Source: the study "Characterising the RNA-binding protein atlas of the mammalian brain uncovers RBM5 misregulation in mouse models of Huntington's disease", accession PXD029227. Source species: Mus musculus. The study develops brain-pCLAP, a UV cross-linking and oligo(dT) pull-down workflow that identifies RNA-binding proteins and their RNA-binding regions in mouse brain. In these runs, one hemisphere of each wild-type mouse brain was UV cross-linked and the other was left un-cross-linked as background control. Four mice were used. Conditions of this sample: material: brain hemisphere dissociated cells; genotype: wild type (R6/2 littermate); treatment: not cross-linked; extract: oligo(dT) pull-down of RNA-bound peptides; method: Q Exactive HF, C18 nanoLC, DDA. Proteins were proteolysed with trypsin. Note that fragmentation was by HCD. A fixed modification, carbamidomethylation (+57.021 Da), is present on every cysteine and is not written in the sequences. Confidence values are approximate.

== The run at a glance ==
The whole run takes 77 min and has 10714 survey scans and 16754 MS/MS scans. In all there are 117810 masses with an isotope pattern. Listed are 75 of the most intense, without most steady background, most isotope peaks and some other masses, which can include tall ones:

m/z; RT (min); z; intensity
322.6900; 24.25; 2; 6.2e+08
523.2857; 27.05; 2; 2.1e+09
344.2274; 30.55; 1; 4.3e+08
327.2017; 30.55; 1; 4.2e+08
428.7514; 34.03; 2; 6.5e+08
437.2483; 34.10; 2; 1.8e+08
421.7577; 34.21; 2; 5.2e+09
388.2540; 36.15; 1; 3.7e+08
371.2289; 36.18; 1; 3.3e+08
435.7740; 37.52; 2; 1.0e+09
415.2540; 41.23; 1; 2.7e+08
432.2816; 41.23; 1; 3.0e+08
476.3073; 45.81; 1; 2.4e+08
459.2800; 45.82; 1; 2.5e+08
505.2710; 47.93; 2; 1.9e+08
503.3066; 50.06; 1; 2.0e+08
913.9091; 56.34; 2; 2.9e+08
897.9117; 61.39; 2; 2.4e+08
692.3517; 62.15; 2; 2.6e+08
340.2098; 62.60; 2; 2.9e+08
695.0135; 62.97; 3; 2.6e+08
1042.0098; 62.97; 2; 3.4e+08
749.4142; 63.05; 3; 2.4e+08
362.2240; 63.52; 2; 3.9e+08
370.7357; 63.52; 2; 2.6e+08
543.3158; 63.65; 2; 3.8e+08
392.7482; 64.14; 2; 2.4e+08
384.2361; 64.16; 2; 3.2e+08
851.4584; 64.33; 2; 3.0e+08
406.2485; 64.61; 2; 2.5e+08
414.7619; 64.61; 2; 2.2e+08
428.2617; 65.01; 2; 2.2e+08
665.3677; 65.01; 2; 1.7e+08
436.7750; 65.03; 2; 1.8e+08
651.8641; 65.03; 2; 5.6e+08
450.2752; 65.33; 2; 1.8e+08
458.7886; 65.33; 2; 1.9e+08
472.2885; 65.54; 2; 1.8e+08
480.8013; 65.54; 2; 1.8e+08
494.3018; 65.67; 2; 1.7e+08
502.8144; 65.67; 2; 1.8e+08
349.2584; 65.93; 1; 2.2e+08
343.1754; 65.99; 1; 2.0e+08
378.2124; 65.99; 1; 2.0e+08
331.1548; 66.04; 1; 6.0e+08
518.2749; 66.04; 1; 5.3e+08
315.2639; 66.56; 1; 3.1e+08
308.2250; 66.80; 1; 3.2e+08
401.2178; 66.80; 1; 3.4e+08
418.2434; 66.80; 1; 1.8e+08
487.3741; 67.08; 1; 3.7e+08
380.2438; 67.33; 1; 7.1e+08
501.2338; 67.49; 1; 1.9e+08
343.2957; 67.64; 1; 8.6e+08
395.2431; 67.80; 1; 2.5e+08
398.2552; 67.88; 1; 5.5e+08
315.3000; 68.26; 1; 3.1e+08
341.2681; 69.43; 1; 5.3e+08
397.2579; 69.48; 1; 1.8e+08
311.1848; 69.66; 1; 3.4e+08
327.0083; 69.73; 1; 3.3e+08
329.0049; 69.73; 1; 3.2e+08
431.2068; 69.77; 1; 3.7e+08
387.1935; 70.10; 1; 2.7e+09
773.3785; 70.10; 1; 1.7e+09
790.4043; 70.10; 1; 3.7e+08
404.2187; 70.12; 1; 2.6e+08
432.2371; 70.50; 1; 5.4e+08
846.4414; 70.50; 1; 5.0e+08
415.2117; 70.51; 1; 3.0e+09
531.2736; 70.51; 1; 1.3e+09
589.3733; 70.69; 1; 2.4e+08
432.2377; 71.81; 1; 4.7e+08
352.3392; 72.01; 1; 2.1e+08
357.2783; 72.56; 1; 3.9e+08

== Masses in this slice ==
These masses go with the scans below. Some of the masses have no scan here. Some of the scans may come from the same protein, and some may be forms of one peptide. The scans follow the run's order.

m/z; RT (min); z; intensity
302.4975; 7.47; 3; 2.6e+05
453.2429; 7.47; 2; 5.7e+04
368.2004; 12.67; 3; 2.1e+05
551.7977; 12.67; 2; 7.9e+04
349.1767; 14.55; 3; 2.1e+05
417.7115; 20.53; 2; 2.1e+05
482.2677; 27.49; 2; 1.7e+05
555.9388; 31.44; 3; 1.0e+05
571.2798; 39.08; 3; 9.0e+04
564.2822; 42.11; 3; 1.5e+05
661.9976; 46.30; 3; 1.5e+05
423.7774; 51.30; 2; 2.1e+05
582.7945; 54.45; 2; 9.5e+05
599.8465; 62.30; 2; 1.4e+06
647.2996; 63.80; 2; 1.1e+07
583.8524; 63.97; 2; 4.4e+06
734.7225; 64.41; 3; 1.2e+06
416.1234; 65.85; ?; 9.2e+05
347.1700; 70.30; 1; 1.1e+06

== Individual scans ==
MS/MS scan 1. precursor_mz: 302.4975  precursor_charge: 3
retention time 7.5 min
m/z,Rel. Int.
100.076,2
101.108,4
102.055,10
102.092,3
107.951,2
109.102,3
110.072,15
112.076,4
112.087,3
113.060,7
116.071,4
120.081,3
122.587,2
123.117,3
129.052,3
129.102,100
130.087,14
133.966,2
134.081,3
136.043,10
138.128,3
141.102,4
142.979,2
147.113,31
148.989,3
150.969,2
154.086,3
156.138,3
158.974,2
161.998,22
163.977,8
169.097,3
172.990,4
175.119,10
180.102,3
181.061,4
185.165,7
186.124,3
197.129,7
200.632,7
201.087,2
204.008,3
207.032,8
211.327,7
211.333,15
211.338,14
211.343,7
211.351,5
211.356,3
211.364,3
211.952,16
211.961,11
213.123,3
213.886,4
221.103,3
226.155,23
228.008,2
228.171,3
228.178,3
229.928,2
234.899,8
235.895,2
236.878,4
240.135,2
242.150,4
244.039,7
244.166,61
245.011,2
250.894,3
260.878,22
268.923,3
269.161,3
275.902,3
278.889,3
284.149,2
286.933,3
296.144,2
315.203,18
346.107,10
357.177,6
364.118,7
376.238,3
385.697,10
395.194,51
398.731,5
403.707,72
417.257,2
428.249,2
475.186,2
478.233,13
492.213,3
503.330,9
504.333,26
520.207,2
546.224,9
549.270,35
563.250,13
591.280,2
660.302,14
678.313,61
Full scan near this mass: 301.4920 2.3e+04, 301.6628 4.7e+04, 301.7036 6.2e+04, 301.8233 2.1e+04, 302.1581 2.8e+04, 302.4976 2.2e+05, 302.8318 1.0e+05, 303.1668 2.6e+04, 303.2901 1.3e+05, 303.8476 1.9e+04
Peak identities: y1 = 147.113, y2 = 244.166, y2^2 = 122.587, y3 = 315.203, y4 = 478.233, y5 = 549.270, y6 = 678.313, y7^2 = 403.707, b2 = 228.171, b4 = 428.249, b5 = 591.280, b5^2 = 296.144, y1-18 = 129.102, y1-17 = 130.087, y2-18 = 226.155, y6-18 = 660.302, y7-17^2 = 395.194, int(EAM(diox)-18) = 346.107, int(EAM(diox)) = 364.118, int(KEAM(diox)) = 492.213, immonium K = 101.108, immonium E = 102.055
What it could be:
* VKEAM(diox)APK (0.90)
Protein: Beta-casein (CSN2, P02666, Bos taurus), a common contaminant

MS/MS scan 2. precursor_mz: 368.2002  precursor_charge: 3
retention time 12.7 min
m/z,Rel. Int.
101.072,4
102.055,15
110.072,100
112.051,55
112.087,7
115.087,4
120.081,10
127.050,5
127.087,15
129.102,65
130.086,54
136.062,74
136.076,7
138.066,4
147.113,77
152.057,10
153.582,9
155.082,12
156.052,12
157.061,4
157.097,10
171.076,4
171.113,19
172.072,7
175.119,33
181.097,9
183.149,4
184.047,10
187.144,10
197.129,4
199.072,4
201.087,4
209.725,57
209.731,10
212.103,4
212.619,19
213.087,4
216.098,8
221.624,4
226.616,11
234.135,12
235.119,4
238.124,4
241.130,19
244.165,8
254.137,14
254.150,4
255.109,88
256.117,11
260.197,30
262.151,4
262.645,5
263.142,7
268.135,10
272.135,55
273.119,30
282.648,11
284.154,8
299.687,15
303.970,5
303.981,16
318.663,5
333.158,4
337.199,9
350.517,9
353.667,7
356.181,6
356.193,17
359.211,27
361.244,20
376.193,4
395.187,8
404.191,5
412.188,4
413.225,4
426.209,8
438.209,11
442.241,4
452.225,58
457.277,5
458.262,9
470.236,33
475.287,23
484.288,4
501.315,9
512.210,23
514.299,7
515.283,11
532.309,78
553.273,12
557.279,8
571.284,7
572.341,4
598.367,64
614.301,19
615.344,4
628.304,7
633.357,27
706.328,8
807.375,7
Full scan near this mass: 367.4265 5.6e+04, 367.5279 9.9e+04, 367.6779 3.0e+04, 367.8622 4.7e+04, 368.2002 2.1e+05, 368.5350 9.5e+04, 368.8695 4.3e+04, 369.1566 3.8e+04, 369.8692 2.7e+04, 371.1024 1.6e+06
Peak identities: y1 = 147.113, y2 = 260.197, y3 = 361.244, y4 = 475.287, y5 = 532.309, y6 = 633.357, b2 = 272.135, b4 = 470.236, b5 = 571.284, b6 = 628.304, y1-18 = 129.102, y1-17 = 130.086, y4-18 = 457.277, y4-17 = 458.262, y5-18 = 514.299, y5-17 = 515.283, y6-18 = 615.344, b2-17 = 255.109, b4-18 = 452.225, b4-18^2 = 226.616, b5-18 = 553.273, a4 = 442.241, int(TGN) = 273.119, immonium R-17 = 112.087
What it could be:
* DRPTTGNTLK (0.99)
Protein: Calcium uptake protein 1, mitochondrial (Micu1, Q8VCX5)

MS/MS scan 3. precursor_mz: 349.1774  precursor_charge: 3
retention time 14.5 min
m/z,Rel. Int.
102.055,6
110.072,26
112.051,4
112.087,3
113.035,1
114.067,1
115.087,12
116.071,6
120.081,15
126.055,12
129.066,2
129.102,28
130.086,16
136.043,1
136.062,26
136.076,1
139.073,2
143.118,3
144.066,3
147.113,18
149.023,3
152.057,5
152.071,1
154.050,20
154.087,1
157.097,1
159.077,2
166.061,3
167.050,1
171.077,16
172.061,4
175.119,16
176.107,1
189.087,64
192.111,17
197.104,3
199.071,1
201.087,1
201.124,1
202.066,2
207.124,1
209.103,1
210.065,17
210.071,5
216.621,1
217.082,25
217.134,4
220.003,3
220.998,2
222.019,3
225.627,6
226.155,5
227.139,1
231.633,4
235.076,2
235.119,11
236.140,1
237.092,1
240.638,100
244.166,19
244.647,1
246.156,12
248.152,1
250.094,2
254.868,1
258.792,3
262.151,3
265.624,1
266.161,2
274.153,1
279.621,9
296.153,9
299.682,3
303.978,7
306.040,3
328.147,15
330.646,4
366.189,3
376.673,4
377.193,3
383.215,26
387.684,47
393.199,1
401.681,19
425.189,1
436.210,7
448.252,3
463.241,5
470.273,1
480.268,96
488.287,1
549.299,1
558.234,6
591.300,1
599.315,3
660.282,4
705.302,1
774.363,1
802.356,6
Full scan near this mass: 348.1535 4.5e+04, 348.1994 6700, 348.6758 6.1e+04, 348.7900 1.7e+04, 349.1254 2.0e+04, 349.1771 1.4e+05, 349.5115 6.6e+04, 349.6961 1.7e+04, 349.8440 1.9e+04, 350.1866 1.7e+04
Peak identities: y1 = 147.113, y2 = 244.166, y4 = 488.287, y4^2 = 244.647, b2 = 266.161, b4 = 558.234, b4^2 = 279.621, b5^2 = 328.147, b6 = 802.356, b6^2 = 401.681, y1-18 = 129.102, y1-17 = 130.086, y2-18 = 226.155, y2-17 = 227.139, y4-18 = 470.273, b2-18 = 248.152, b3-18 = 377.193, a6 = 774.363, immonium E = 102.055, immonium H = 110.072, immonium F = 120.081
What it could be:
* HKEM(diox)PFPK (0.90)
Protein: Beta-casein (CSN2, P02666, Bos taurus), a common contaminant

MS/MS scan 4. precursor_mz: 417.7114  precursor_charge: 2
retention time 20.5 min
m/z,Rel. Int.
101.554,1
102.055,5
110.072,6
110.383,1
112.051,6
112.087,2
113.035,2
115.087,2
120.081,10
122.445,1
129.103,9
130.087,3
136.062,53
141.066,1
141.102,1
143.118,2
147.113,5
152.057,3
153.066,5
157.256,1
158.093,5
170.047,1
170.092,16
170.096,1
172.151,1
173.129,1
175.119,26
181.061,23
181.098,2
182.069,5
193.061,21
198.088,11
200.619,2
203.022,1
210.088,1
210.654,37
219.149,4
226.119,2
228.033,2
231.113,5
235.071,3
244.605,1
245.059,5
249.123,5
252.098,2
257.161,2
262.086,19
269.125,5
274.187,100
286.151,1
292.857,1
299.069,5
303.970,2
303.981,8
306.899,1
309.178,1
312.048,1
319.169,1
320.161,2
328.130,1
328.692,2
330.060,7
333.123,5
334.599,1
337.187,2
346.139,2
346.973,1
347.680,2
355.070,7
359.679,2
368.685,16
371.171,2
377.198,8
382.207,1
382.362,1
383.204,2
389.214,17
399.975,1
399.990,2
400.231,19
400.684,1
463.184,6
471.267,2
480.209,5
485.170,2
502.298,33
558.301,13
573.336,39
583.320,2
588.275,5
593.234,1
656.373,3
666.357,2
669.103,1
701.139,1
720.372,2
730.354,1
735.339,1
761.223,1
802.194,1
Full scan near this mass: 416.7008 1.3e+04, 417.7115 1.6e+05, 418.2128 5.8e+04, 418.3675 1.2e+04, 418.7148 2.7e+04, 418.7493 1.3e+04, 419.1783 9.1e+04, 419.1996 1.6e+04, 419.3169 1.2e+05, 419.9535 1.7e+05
Peak identities: y1 = 175.119, y2 = 274.187, y3 = 389.214, y4 = 502.298, y5 = 573.336, y6 = 720.372, b2 = 262.086, b3 = 333.123, y1-17 = 158.093, y2-17 = 257.161, y6-64 = 656.373, b2-64 = 198.088, b2-17 = 245.059, b3-64 = 269.125, b4-64 = 382.207, immonium R-17 = 112.087
What it could be:
* NM(ox)ALDVR (0.99)
Protein: Catenin delta-2 (Ctnnd2, O35927) (or a close relative)

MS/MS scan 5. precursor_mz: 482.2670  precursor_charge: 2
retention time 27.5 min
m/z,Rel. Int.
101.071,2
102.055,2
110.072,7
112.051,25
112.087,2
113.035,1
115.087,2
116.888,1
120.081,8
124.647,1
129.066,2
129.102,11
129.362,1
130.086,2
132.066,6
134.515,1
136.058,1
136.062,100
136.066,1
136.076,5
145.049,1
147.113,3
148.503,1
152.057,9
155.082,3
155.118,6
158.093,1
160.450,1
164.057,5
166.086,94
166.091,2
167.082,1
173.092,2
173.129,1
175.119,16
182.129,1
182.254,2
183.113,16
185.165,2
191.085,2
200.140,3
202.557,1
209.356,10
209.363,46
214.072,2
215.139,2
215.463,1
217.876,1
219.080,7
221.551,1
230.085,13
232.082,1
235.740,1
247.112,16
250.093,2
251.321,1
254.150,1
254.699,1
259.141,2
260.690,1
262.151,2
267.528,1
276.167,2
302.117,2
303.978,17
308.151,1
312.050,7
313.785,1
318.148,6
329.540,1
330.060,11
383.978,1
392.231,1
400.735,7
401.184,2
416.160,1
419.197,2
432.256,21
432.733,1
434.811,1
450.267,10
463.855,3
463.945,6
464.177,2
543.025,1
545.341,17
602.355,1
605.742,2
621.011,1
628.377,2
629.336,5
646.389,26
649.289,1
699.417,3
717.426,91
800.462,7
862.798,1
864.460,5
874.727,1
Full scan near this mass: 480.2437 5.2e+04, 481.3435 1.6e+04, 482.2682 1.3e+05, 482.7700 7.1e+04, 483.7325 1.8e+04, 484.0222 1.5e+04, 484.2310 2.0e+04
Peak identities: y1 = 175.119, y2 = 276.167, y4 = 432.256, y5 = 545.341, y6 = 646.389, y7 = 717.426, y8 = 864.460, y8^2 = 432.733, b2 = 247.112, b3 = 318.148, b4 = 419.197, y1-17 = 158.093, y2-17 = 259.141, y6-18 = 628.377, y7-18 = 699.417, y8-64 = 800.462, y8-64^2 = 400.735, b2-64 = 183.113, b3-64 = 254.150, b4-18 = 401.184, prec-64^2 = 450.267, immonium R-17 = 112.087
What it could be:
* VM(ox)ATIGVTR (0.99)
Protein: Protein phosphatase 1H (Ppm1h, Q3UYC0) (or a close relative)

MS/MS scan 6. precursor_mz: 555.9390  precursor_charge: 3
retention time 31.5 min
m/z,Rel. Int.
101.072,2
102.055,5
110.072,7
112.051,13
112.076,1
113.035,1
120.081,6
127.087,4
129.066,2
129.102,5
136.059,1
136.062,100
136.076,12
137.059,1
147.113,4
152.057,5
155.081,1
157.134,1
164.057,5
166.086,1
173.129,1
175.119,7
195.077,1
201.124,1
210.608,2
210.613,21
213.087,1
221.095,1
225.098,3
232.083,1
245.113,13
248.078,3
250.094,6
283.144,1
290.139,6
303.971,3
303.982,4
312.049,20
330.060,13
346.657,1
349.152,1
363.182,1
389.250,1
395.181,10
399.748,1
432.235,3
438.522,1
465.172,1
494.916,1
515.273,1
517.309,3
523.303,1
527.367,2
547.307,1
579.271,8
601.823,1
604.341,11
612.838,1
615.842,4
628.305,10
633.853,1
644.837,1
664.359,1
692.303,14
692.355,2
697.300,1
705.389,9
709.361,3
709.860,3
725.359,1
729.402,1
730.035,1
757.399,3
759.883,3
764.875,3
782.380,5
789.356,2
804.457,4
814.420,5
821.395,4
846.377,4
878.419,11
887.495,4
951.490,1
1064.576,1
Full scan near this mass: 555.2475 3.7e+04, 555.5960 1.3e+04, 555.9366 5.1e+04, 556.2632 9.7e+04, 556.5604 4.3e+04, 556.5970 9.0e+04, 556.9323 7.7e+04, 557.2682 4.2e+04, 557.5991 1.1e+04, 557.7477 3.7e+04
Peak identities: y1 = 175.119, y3 = 389.250, y4 = 517.309, y5 = 604.341, y6 = 705.389, y7 = 804.457, y8 = 951.490, y9 = 1064.576, y11^2 = 644.837, y12^2 = 709.361, y13^2 = 759.883, y8-64 = 887.495, y11-64^2 = 612.838, b6-18 = 697.300, b6-18^2 = 349.152, a2 = 221.095, immonium Q = 101.072, immonium E = 102.055, immonium H = 110.072, y12^2 iso1 = 709.860
What it could be:
* M(ox)TESHLM(ox)VTSQTLR (0.90)
Protein: DCC-interacting protein 13-beta (Appl2, Q8K3G9)

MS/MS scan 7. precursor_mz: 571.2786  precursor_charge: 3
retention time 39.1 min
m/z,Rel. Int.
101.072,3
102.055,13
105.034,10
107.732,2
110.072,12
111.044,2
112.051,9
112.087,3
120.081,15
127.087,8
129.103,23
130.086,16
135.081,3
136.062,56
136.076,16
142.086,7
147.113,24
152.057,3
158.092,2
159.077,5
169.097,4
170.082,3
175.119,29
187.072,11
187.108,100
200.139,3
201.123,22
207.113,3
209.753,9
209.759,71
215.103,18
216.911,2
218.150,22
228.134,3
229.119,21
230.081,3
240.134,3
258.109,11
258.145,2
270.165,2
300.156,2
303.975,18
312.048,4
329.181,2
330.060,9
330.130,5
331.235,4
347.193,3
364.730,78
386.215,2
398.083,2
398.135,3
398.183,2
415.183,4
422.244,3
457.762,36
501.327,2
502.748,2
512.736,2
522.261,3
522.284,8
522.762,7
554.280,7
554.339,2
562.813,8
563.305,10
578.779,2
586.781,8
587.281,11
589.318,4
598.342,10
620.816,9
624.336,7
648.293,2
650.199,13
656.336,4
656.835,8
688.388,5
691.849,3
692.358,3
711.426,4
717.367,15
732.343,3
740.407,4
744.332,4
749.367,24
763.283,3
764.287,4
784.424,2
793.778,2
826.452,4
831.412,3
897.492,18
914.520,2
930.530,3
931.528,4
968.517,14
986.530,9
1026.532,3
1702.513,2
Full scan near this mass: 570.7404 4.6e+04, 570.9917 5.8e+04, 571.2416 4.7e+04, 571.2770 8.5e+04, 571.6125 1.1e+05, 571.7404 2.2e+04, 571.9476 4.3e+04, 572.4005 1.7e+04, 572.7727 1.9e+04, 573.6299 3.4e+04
Peak identities: y1 = 147.113, y2 = 218.150, y3 = 347.193, y5 = 589.318, y6 = 688.388, y8 = 930.530, y10^2 = 620.816, y11^2 = 656.336, y12^2 = 691.849, y13^2 = 749.367, b2 = 215.103, b3 = 330.130, y1-18 = 129.103, y1-17 = 130.086, y2-18 = 200.139, y2-17 = 201.123, y3-18 = 329.181, y11-64^2 = 624.336, y13-64^2 = 717.367, b7-18 = 764.287, a2 = 187.108, int(DAA) = 258.109, immonium E = 102.055, immonium Y = 136.076
What it could be:
* DVDAAYM(ox)NKVELEAK (0.80)
* DVDAAYM(ox)NKVELQ(deam)AK (0.10)

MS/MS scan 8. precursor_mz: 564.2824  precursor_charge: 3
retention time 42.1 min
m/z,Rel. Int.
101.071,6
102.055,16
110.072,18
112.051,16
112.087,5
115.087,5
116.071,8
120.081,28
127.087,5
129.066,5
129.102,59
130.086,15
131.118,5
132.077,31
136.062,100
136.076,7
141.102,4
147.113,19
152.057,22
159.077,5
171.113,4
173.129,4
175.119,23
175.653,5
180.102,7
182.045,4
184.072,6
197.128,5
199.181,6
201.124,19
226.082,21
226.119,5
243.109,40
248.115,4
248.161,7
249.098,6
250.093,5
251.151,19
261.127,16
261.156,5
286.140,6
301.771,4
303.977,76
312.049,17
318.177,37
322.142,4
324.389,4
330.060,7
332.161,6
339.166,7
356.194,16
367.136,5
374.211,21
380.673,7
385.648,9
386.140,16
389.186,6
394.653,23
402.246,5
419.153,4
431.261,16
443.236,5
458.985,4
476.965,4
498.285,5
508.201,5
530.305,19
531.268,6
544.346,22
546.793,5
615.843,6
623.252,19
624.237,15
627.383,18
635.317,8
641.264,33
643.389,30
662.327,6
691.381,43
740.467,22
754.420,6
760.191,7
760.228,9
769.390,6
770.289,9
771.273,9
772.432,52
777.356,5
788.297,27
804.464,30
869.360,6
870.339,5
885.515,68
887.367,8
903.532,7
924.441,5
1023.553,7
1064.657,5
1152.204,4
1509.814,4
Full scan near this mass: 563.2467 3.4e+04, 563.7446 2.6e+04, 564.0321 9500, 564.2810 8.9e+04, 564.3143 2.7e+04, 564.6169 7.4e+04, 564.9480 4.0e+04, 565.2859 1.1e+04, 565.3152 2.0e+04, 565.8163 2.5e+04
Peak identities: y1 = 147.113, y2 = 261.156, y3 = 318.177, y4 = 431.261, y5 = 544.346, y6 = 691.381, y7 = 804.464, y8 = 903.532, b6 = 641.264, b7 = 788.297, b7^2 = 394.653, b8 = 887.367, y1-18 = 129.102, y1-17 = 130.086, y6-64 = 627.383, y7-64 = 740.467, b2-18 = 248.115, b2-17 = 249.098, b6-18 = 623.252, b6-17 = 624.237, b7-18 = 770.289, b7-17 = 771.273, b7-18^2 = 385.648, b7-17^2 = 386.140, b8-18 = 869.360, b8-17 = 870.339, a1 = 101.071, int(IM(ox)L) = 374.211, immonium H = 110.072
What it could be:
* QHSSSNM(ox)VIM(ox)LIGNK (0.99)
Protein: Ras-related protein Rab-2B (Rab2b, P59279)

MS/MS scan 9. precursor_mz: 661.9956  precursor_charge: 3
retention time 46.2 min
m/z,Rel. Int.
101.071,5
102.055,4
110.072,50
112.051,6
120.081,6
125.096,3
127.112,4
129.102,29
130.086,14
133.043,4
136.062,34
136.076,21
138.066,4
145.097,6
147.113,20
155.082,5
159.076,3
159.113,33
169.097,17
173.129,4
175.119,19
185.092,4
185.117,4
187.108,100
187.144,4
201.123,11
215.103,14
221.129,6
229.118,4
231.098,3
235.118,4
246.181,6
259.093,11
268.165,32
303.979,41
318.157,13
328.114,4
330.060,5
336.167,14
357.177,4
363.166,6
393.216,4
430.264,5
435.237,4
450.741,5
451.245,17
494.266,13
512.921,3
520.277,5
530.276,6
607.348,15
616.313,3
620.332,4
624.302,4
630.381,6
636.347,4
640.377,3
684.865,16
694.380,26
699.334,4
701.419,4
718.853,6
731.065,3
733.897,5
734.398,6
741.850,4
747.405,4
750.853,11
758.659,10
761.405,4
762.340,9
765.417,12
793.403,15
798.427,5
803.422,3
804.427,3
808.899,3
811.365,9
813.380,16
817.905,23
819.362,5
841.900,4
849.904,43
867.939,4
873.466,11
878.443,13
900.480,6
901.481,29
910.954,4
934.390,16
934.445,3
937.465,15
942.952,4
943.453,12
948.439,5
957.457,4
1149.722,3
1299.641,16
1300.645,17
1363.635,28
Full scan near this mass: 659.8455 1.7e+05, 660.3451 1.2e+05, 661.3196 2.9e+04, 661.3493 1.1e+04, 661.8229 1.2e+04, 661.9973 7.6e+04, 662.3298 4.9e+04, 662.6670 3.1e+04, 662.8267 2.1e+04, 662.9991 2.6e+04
Peak identities: y1 = 147.113, y2 = 246.181, y3 = 393.216, y4 = 494.266, y5 = 607.348, y6 = 694.380, y7 = 765.417, y9 = 937.465, y13 = 1363.635, y14^2 = 750.853, y16^2 = 849.904, y18^2 = 942.952, b2 = 187.108, b9 = 948.439, y1-18 = 129.102, y1-17 = 130.086, y4-64 = 430.264, y6-64 = 630.381, y7-64 = 701.419, y7-18 = 747.405, y9-64 = 873.466, y13-64 = 1299.641, y14-64^2 = 718.853, y14-18^2 = 741.850, y16-64^2 = 817.905, y18-64^2 = 910.954, y18-17^2 = 934.445, b2-18 = 169.097, b3-18 = 268.165, a2 = 159.113, int(AS) = 159.076, int(SL-28) = 173.129, int(SL) = 201.123, int(DV) = 215.103, int(HP) = 235.118, int(PTH-18) = 318.157, int(PDD) = 328.114, int(PTH) = 336.167, int(VPTH) = 435.237, immonium H = 110.072, y13-64 iso1 = 1300.645
What it could be:
* VSVPTHPDDVGDASLTM(ox)VK (0.99)
Protein: Versican core protein (Vcan, Q62059)

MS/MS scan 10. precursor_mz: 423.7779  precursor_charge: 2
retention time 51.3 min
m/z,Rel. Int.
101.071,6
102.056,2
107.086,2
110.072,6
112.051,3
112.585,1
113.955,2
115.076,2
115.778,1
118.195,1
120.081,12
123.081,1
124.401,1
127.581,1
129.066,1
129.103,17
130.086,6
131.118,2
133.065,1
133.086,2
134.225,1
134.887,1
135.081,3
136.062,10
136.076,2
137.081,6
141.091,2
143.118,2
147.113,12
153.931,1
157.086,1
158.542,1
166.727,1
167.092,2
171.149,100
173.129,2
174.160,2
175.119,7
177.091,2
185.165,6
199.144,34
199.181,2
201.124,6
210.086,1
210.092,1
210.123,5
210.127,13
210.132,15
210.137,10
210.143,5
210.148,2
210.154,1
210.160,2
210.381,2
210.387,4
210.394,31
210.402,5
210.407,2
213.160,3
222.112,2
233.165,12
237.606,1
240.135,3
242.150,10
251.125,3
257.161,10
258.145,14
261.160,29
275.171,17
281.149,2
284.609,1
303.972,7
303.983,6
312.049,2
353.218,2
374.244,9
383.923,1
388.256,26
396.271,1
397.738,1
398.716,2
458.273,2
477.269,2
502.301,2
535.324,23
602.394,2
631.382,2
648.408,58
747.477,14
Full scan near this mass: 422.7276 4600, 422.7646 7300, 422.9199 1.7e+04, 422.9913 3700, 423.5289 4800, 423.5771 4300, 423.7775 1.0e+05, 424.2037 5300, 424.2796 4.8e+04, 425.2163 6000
Peak identities: y1 = 147.113, y2 = 275.171, y3 = 388.256, y4 = 535.324, y5 = 648.408, y6 = 747.477, y6^2 = 374.244, b2 = 199.144, y1-18 = 129.103, y1-17 = 130.086, y2-18 = 257.161, y2-17 = 258.145, y5-17 = 631.382, a2 = 171.149, int(VL-28) = 185.165, int(VL) = 213.160, int(LF-28) = 233.165, int(LQ) = 242.150, int(LF) = 261.160, int(LFLQ) = 502.301, immonium Q = 101.071, immonium F = 120.081
What it could be:
* VVLFLQK (0.99)
Protein: Unconventional myosin-Id (Myo1d, Q5SYD0)

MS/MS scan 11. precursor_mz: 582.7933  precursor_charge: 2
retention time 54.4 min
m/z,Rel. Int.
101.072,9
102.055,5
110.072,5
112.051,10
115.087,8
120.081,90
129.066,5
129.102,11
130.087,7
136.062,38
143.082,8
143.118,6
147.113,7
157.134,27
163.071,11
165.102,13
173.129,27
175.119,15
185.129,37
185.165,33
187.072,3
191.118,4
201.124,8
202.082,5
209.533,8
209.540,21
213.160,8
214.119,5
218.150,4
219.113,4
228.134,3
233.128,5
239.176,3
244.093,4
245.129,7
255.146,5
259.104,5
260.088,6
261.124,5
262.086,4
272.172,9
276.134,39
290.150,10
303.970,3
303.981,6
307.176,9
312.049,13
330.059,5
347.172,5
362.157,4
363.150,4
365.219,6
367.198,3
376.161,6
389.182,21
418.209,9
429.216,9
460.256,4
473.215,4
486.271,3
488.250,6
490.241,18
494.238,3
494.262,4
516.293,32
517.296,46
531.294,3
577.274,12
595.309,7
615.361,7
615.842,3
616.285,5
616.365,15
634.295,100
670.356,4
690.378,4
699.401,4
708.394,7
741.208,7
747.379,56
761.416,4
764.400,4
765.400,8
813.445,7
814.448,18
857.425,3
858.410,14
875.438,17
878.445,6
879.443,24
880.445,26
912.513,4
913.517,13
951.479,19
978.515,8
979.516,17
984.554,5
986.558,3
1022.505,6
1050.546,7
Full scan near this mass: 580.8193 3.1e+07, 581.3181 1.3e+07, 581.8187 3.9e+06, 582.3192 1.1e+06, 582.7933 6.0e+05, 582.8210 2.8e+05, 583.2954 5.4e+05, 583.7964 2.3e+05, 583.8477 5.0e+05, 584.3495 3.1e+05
Peak identities: y1 = 175.119, y2 = 290.150, y3 = 347.172, y4 = 418.209, y5 = 531.294, b5 = 634.295, b6 = 747.379, b8 = 875.438, b5-18 = 616.285, b8-18 = 857.425, b8-17 = 858.410, b8-18^2 = 429.216, int(AGD) = 244.093, immonium F = 120.081
What it could be:
* FCKTPLAGDR (0.60)
* another sequence or form (0.40)
Protein: Cell division cycle protein 20 homolog B (Cdc20b, D3Z3I0), if the peptide is right

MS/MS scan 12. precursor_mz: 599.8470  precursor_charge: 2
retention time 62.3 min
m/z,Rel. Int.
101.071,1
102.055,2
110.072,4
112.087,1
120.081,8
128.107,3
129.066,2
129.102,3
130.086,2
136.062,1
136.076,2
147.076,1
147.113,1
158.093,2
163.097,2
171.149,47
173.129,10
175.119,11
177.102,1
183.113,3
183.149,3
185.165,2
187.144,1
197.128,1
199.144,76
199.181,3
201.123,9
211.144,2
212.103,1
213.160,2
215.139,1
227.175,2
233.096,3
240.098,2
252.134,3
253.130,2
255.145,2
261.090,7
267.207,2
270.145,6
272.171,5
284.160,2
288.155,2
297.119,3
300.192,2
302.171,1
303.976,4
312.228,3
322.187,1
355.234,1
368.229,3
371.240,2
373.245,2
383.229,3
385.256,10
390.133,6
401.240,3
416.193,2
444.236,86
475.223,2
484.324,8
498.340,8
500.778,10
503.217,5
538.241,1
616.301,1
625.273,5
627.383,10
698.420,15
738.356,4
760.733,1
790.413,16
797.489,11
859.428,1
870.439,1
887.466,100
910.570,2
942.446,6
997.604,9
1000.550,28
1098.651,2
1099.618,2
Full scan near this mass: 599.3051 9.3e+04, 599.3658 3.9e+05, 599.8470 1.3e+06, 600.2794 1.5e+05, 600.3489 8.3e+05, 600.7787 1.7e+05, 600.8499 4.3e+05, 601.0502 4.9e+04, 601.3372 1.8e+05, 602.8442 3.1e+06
Peak identities: y1 = 175.119, y3 = 385.256, y4 = 498.340, y5 = 627.383, y6 = 790.413, y7 = 887.466, y7^2 = 444.236, y8 = 1000.550, y8^2 = 500.778, y9 = 1099.618, b2 = 199.144, b3 = 312.228, y1-17 = 158.093, y3-17 = 368.229, y7-17 = 870.439, a2 = 171.149, int(LP-28) = 183.149, int(VL-28) = 185.165, int(LP) = 211.144, int(VL) = 213.160, int(PM(diox)-28) = 233.096, int(PM(diox)) = 261.090, int(PM(diox)E) = 390.133, int(LPM(diox)E) = 503.217, immonium E = 102.055, immonium R-17 = 112.087
What it could be:
* VVLPM(diox)ELPIR (0.85)
* another sequence or form (0.15)
Protein: Cytochrome c oxidase subunit 2 (Mtco2, P00405)

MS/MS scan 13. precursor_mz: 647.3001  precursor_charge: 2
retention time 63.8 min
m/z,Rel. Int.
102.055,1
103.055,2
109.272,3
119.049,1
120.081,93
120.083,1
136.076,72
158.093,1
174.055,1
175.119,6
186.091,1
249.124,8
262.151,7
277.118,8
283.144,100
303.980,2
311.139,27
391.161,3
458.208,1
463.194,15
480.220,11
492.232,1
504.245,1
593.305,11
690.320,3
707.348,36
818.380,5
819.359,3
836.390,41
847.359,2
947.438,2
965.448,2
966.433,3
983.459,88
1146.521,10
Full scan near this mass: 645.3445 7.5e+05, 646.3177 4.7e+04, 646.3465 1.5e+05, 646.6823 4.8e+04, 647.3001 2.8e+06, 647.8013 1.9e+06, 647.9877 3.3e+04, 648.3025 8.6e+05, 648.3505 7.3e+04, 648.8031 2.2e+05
Peak identities: y1 = 175.119, y2 = 262.151, y3 = 480.220, y4 = 593.305, y5 = 707.348, y6 = 836.390, y7 = 983.459, y7^2 = 492.232, y8 = 1146.521, b2 = 311.139, b3 = 458.208, y1-17 = 158.093, y3-17 = 463.194, y5-17 = 690.320, y6-18 = 818.380, y6-17 = 819.359, y7-18 = 965.448, y7-17 = 966.433, a2 = 283.144, int(FE-28) = 249.124, int(FE) = 277.118, int(FEN) = 391.161, int(FENL) = 504.245, immonium E = 102.055, immonium F = 120.081, immonium Y = 136.076
What it could be:
* FYFENLW(diox)SR (0.90)
Protein: Calcium/calmodulin-dependent protein kinase type II subunit alpha (Camk2a, P11798)

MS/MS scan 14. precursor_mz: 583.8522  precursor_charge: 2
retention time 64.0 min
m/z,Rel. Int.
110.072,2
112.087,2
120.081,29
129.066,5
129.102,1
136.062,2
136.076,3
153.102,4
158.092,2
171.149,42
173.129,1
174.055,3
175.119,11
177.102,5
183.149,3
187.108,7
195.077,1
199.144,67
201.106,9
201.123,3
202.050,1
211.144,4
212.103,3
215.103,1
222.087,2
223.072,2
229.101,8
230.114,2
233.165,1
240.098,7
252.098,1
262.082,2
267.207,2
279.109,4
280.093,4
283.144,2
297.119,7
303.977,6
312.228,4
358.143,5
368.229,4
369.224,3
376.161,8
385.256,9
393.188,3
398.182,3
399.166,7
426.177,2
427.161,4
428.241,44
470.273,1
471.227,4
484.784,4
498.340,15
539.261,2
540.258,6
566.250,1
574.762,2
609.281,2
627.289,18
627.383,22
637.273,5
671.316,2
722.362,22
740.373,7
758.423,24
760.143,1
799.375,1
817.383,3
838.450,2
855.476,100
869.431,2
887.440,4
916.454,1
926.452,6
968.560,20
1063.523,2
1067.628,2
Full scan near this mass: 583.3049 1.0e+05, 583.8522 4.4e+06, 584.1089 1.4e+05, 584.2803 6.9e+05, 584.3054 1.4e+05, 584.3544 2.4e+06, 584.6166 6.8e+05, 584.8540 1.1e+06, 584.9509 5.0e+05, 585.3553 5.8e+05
Against scan 12, this peptide measures about 31.99 Da lighter. Recurring here: that scan's b2, b3, y1, y3, y4 and y5. Moved by the same mass, divided by the ion's charge: scan 12's y6 to 758.423, y7 to 855.476, y7^2 to 428.241, y8 to 968.560, y8^2 to 484.784.
Peak identities: y1 = 175.119, y3 = 385.256, y4 = 498.340, y5 = 627.383, y6 = 758.423, y7 = 855.476, y7^2 = 428.241, y8 = 968.560, y8^2 = 484.784, y9 = 1067.628, b2 = 199.144, b3 = 312.228, y1-17 = 158.092, y3-17 = 368.229, y7-17 = 838.450, a2 = 171.149, int(LP-28) = 183.149, int(PM-28) = 201.106, int(LP) = 211.144, int(PM) = 229.101, int(PME) = 358.143, int(LPME) = 471.227, immonium R-17 = 112.087
What it could be:
* VVLPMELPIR (0.99)
Protein: Cytochrome c oxidase subunit 2 (Mtco2, P00405)

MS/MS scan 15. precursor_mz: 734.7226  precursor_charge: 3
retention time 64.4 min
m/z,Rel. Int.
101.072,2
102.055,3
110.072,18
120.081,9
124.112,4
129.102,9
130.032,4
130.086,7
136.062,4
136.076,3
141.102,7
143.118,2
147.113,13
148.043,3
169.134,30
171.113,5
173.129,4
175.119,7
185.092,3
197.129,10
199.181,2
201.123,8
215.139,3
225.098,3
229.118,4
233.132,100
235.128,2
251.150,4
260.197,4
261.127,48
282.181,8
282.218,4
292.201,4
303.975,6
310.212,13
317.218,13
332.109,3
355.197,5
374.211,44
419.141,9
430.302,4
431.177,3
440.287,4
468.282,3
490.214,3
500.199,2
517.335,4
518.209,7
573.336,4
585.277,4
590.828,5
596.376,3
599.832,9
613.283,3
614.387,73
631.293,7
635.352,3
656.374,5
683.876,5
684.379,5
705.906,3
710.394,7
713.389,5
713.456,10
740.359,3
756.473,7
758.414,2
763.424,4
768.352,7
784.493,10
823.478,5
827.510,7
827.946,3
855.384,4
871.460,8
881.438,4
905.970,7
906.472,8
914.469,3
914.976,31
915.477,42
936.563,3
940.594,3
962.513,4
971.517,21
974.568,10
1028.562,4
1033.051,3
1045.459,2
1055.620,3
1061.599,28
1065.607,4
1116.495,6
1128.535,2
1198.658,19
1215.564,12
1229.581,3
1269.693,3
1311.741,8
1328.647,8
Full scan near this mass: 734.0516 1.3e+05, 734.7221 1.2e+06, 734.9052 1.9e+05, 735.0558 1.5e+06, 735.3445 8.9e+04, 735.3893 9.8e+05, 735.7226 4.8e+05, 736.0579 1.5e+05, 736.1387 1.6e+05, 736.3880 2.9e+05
Peak identities: y1 = 147.113, y2 = 260.197, y3 = 317.218, y4 = 430.302, y5 = 517.335, y6 = 614.387, y7 = 713.456, y8 = 784.493, y9 = 974.568, y10 = 1061.599, y11 = 1198.658, y11^2 = 599.832, y12 = 1311.741, y12^2 = 656.374, y13^2 = 705.906, y14^2 = 763.424, y15^2 = 827.946, y16^2 = 871.460, y17^2 = 914.976, y18^2 = 971.517, b2 = 261.127, b3 = 374.211, y1-18 = 129.102, y1-17 = 130.086, y6-18 = 596.376, y11-18^2 = 590.828, y17-18^2 = 905.970, y18-18^2 = 962.513, b2-64 = 197.129, b3-64 = 310.212, a2 = 233.132, prec-64^3 = 713.389, int(AV-28) = 143.118, int(AV) = 171.113, int(IS-28) = 173.129, int(PS) = 185.092, int(IS) = 201.123, int(HS) = 225.098, int(LH) = 251.150, int(SED) = 332.109, int(AVPS) = 355.197, int(SSED) = 419.141, int(SEDV) = 431.177, int(PSLGL) = 468.282, immonium E = 102.055, immonium H = 110.072, y17-18^2 iso1 = 906.472, y17^2 iso1 = 915.477
What it could be:
* M(ox)LISSEDVLHSW(kyn)AVPSLGLK (0.90)
Protein: Cytochrome c oxidase subunit 2 (Mtco2, P00405)

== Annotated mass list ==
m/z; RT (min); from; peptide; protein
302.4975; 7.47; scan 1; VKEAM(diox)APK; CSN2 of Bos taurus, a contaminant
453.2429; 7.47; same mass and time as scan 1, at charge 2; VKEAM(diox)APK; CSN2 of Bos taurus, a contaminant
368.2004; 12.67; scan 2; DRPTTGNTLK; Micu1
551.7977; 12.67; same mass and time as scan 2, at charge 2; DRPTTGNTLK; Micu1
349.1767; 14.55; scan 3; HKEM(diox)PFPK; CSN2 of Bos taurus, a contaminant
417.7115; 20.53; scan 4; NM(ox)ALDVR; Ctnnd2 (or a close relative)
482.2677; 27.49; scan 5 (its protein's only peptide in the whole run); VM(ox)ATIGVTR; Ppm1h (or a close relative) (rests on one peptide)
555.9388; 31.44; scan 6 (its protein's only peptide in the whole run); M(ox)TESHLM(ox)VTSQTLR; Appl2 (rests on one peptide)
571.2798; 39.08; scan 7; DVDAAYM(ox)NKVELEAK (uncertain); -
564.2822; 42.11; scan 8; QHSSSNM(ox)VIM(ox)LIGNK; Rab2b
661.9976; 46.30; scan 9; VSVPTHPDDVGDASLTM(ox)VK; Vcan
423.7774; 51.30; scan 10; VVLFLQK; Myo1d
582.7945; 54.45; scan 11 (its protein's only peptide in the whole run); FCKTPLAGDR (uncertain); Cdc20b, if the peptide is right (rests on one peptide)
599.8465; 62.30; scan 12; VVLPM(diox)ELPIR; Mtco2
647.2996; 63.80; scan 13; FYFENLW(diox)SR; Camk2a
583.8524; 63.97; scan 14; VVLPMELPIR; Mtco2
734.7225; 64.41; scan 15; M(ox)LISSEDVLHSW(kyn)AVPSLGLK; Mtco2
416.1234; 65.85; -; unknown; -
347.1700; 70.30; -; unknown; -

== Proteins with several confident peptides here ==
- Scans 1 and 3: 2 peptides of Beta-casein (CSN2, P02666, Bos taurus), a common contaminant. These scans cover residues 113-128 of its 224 residues.
- Scans 12, 14 and 15: 2 peptides of Cytochrome c oxidase subunit 2 (Mtco2, P00405). These scans cover residues 142-171 of its 227 residues.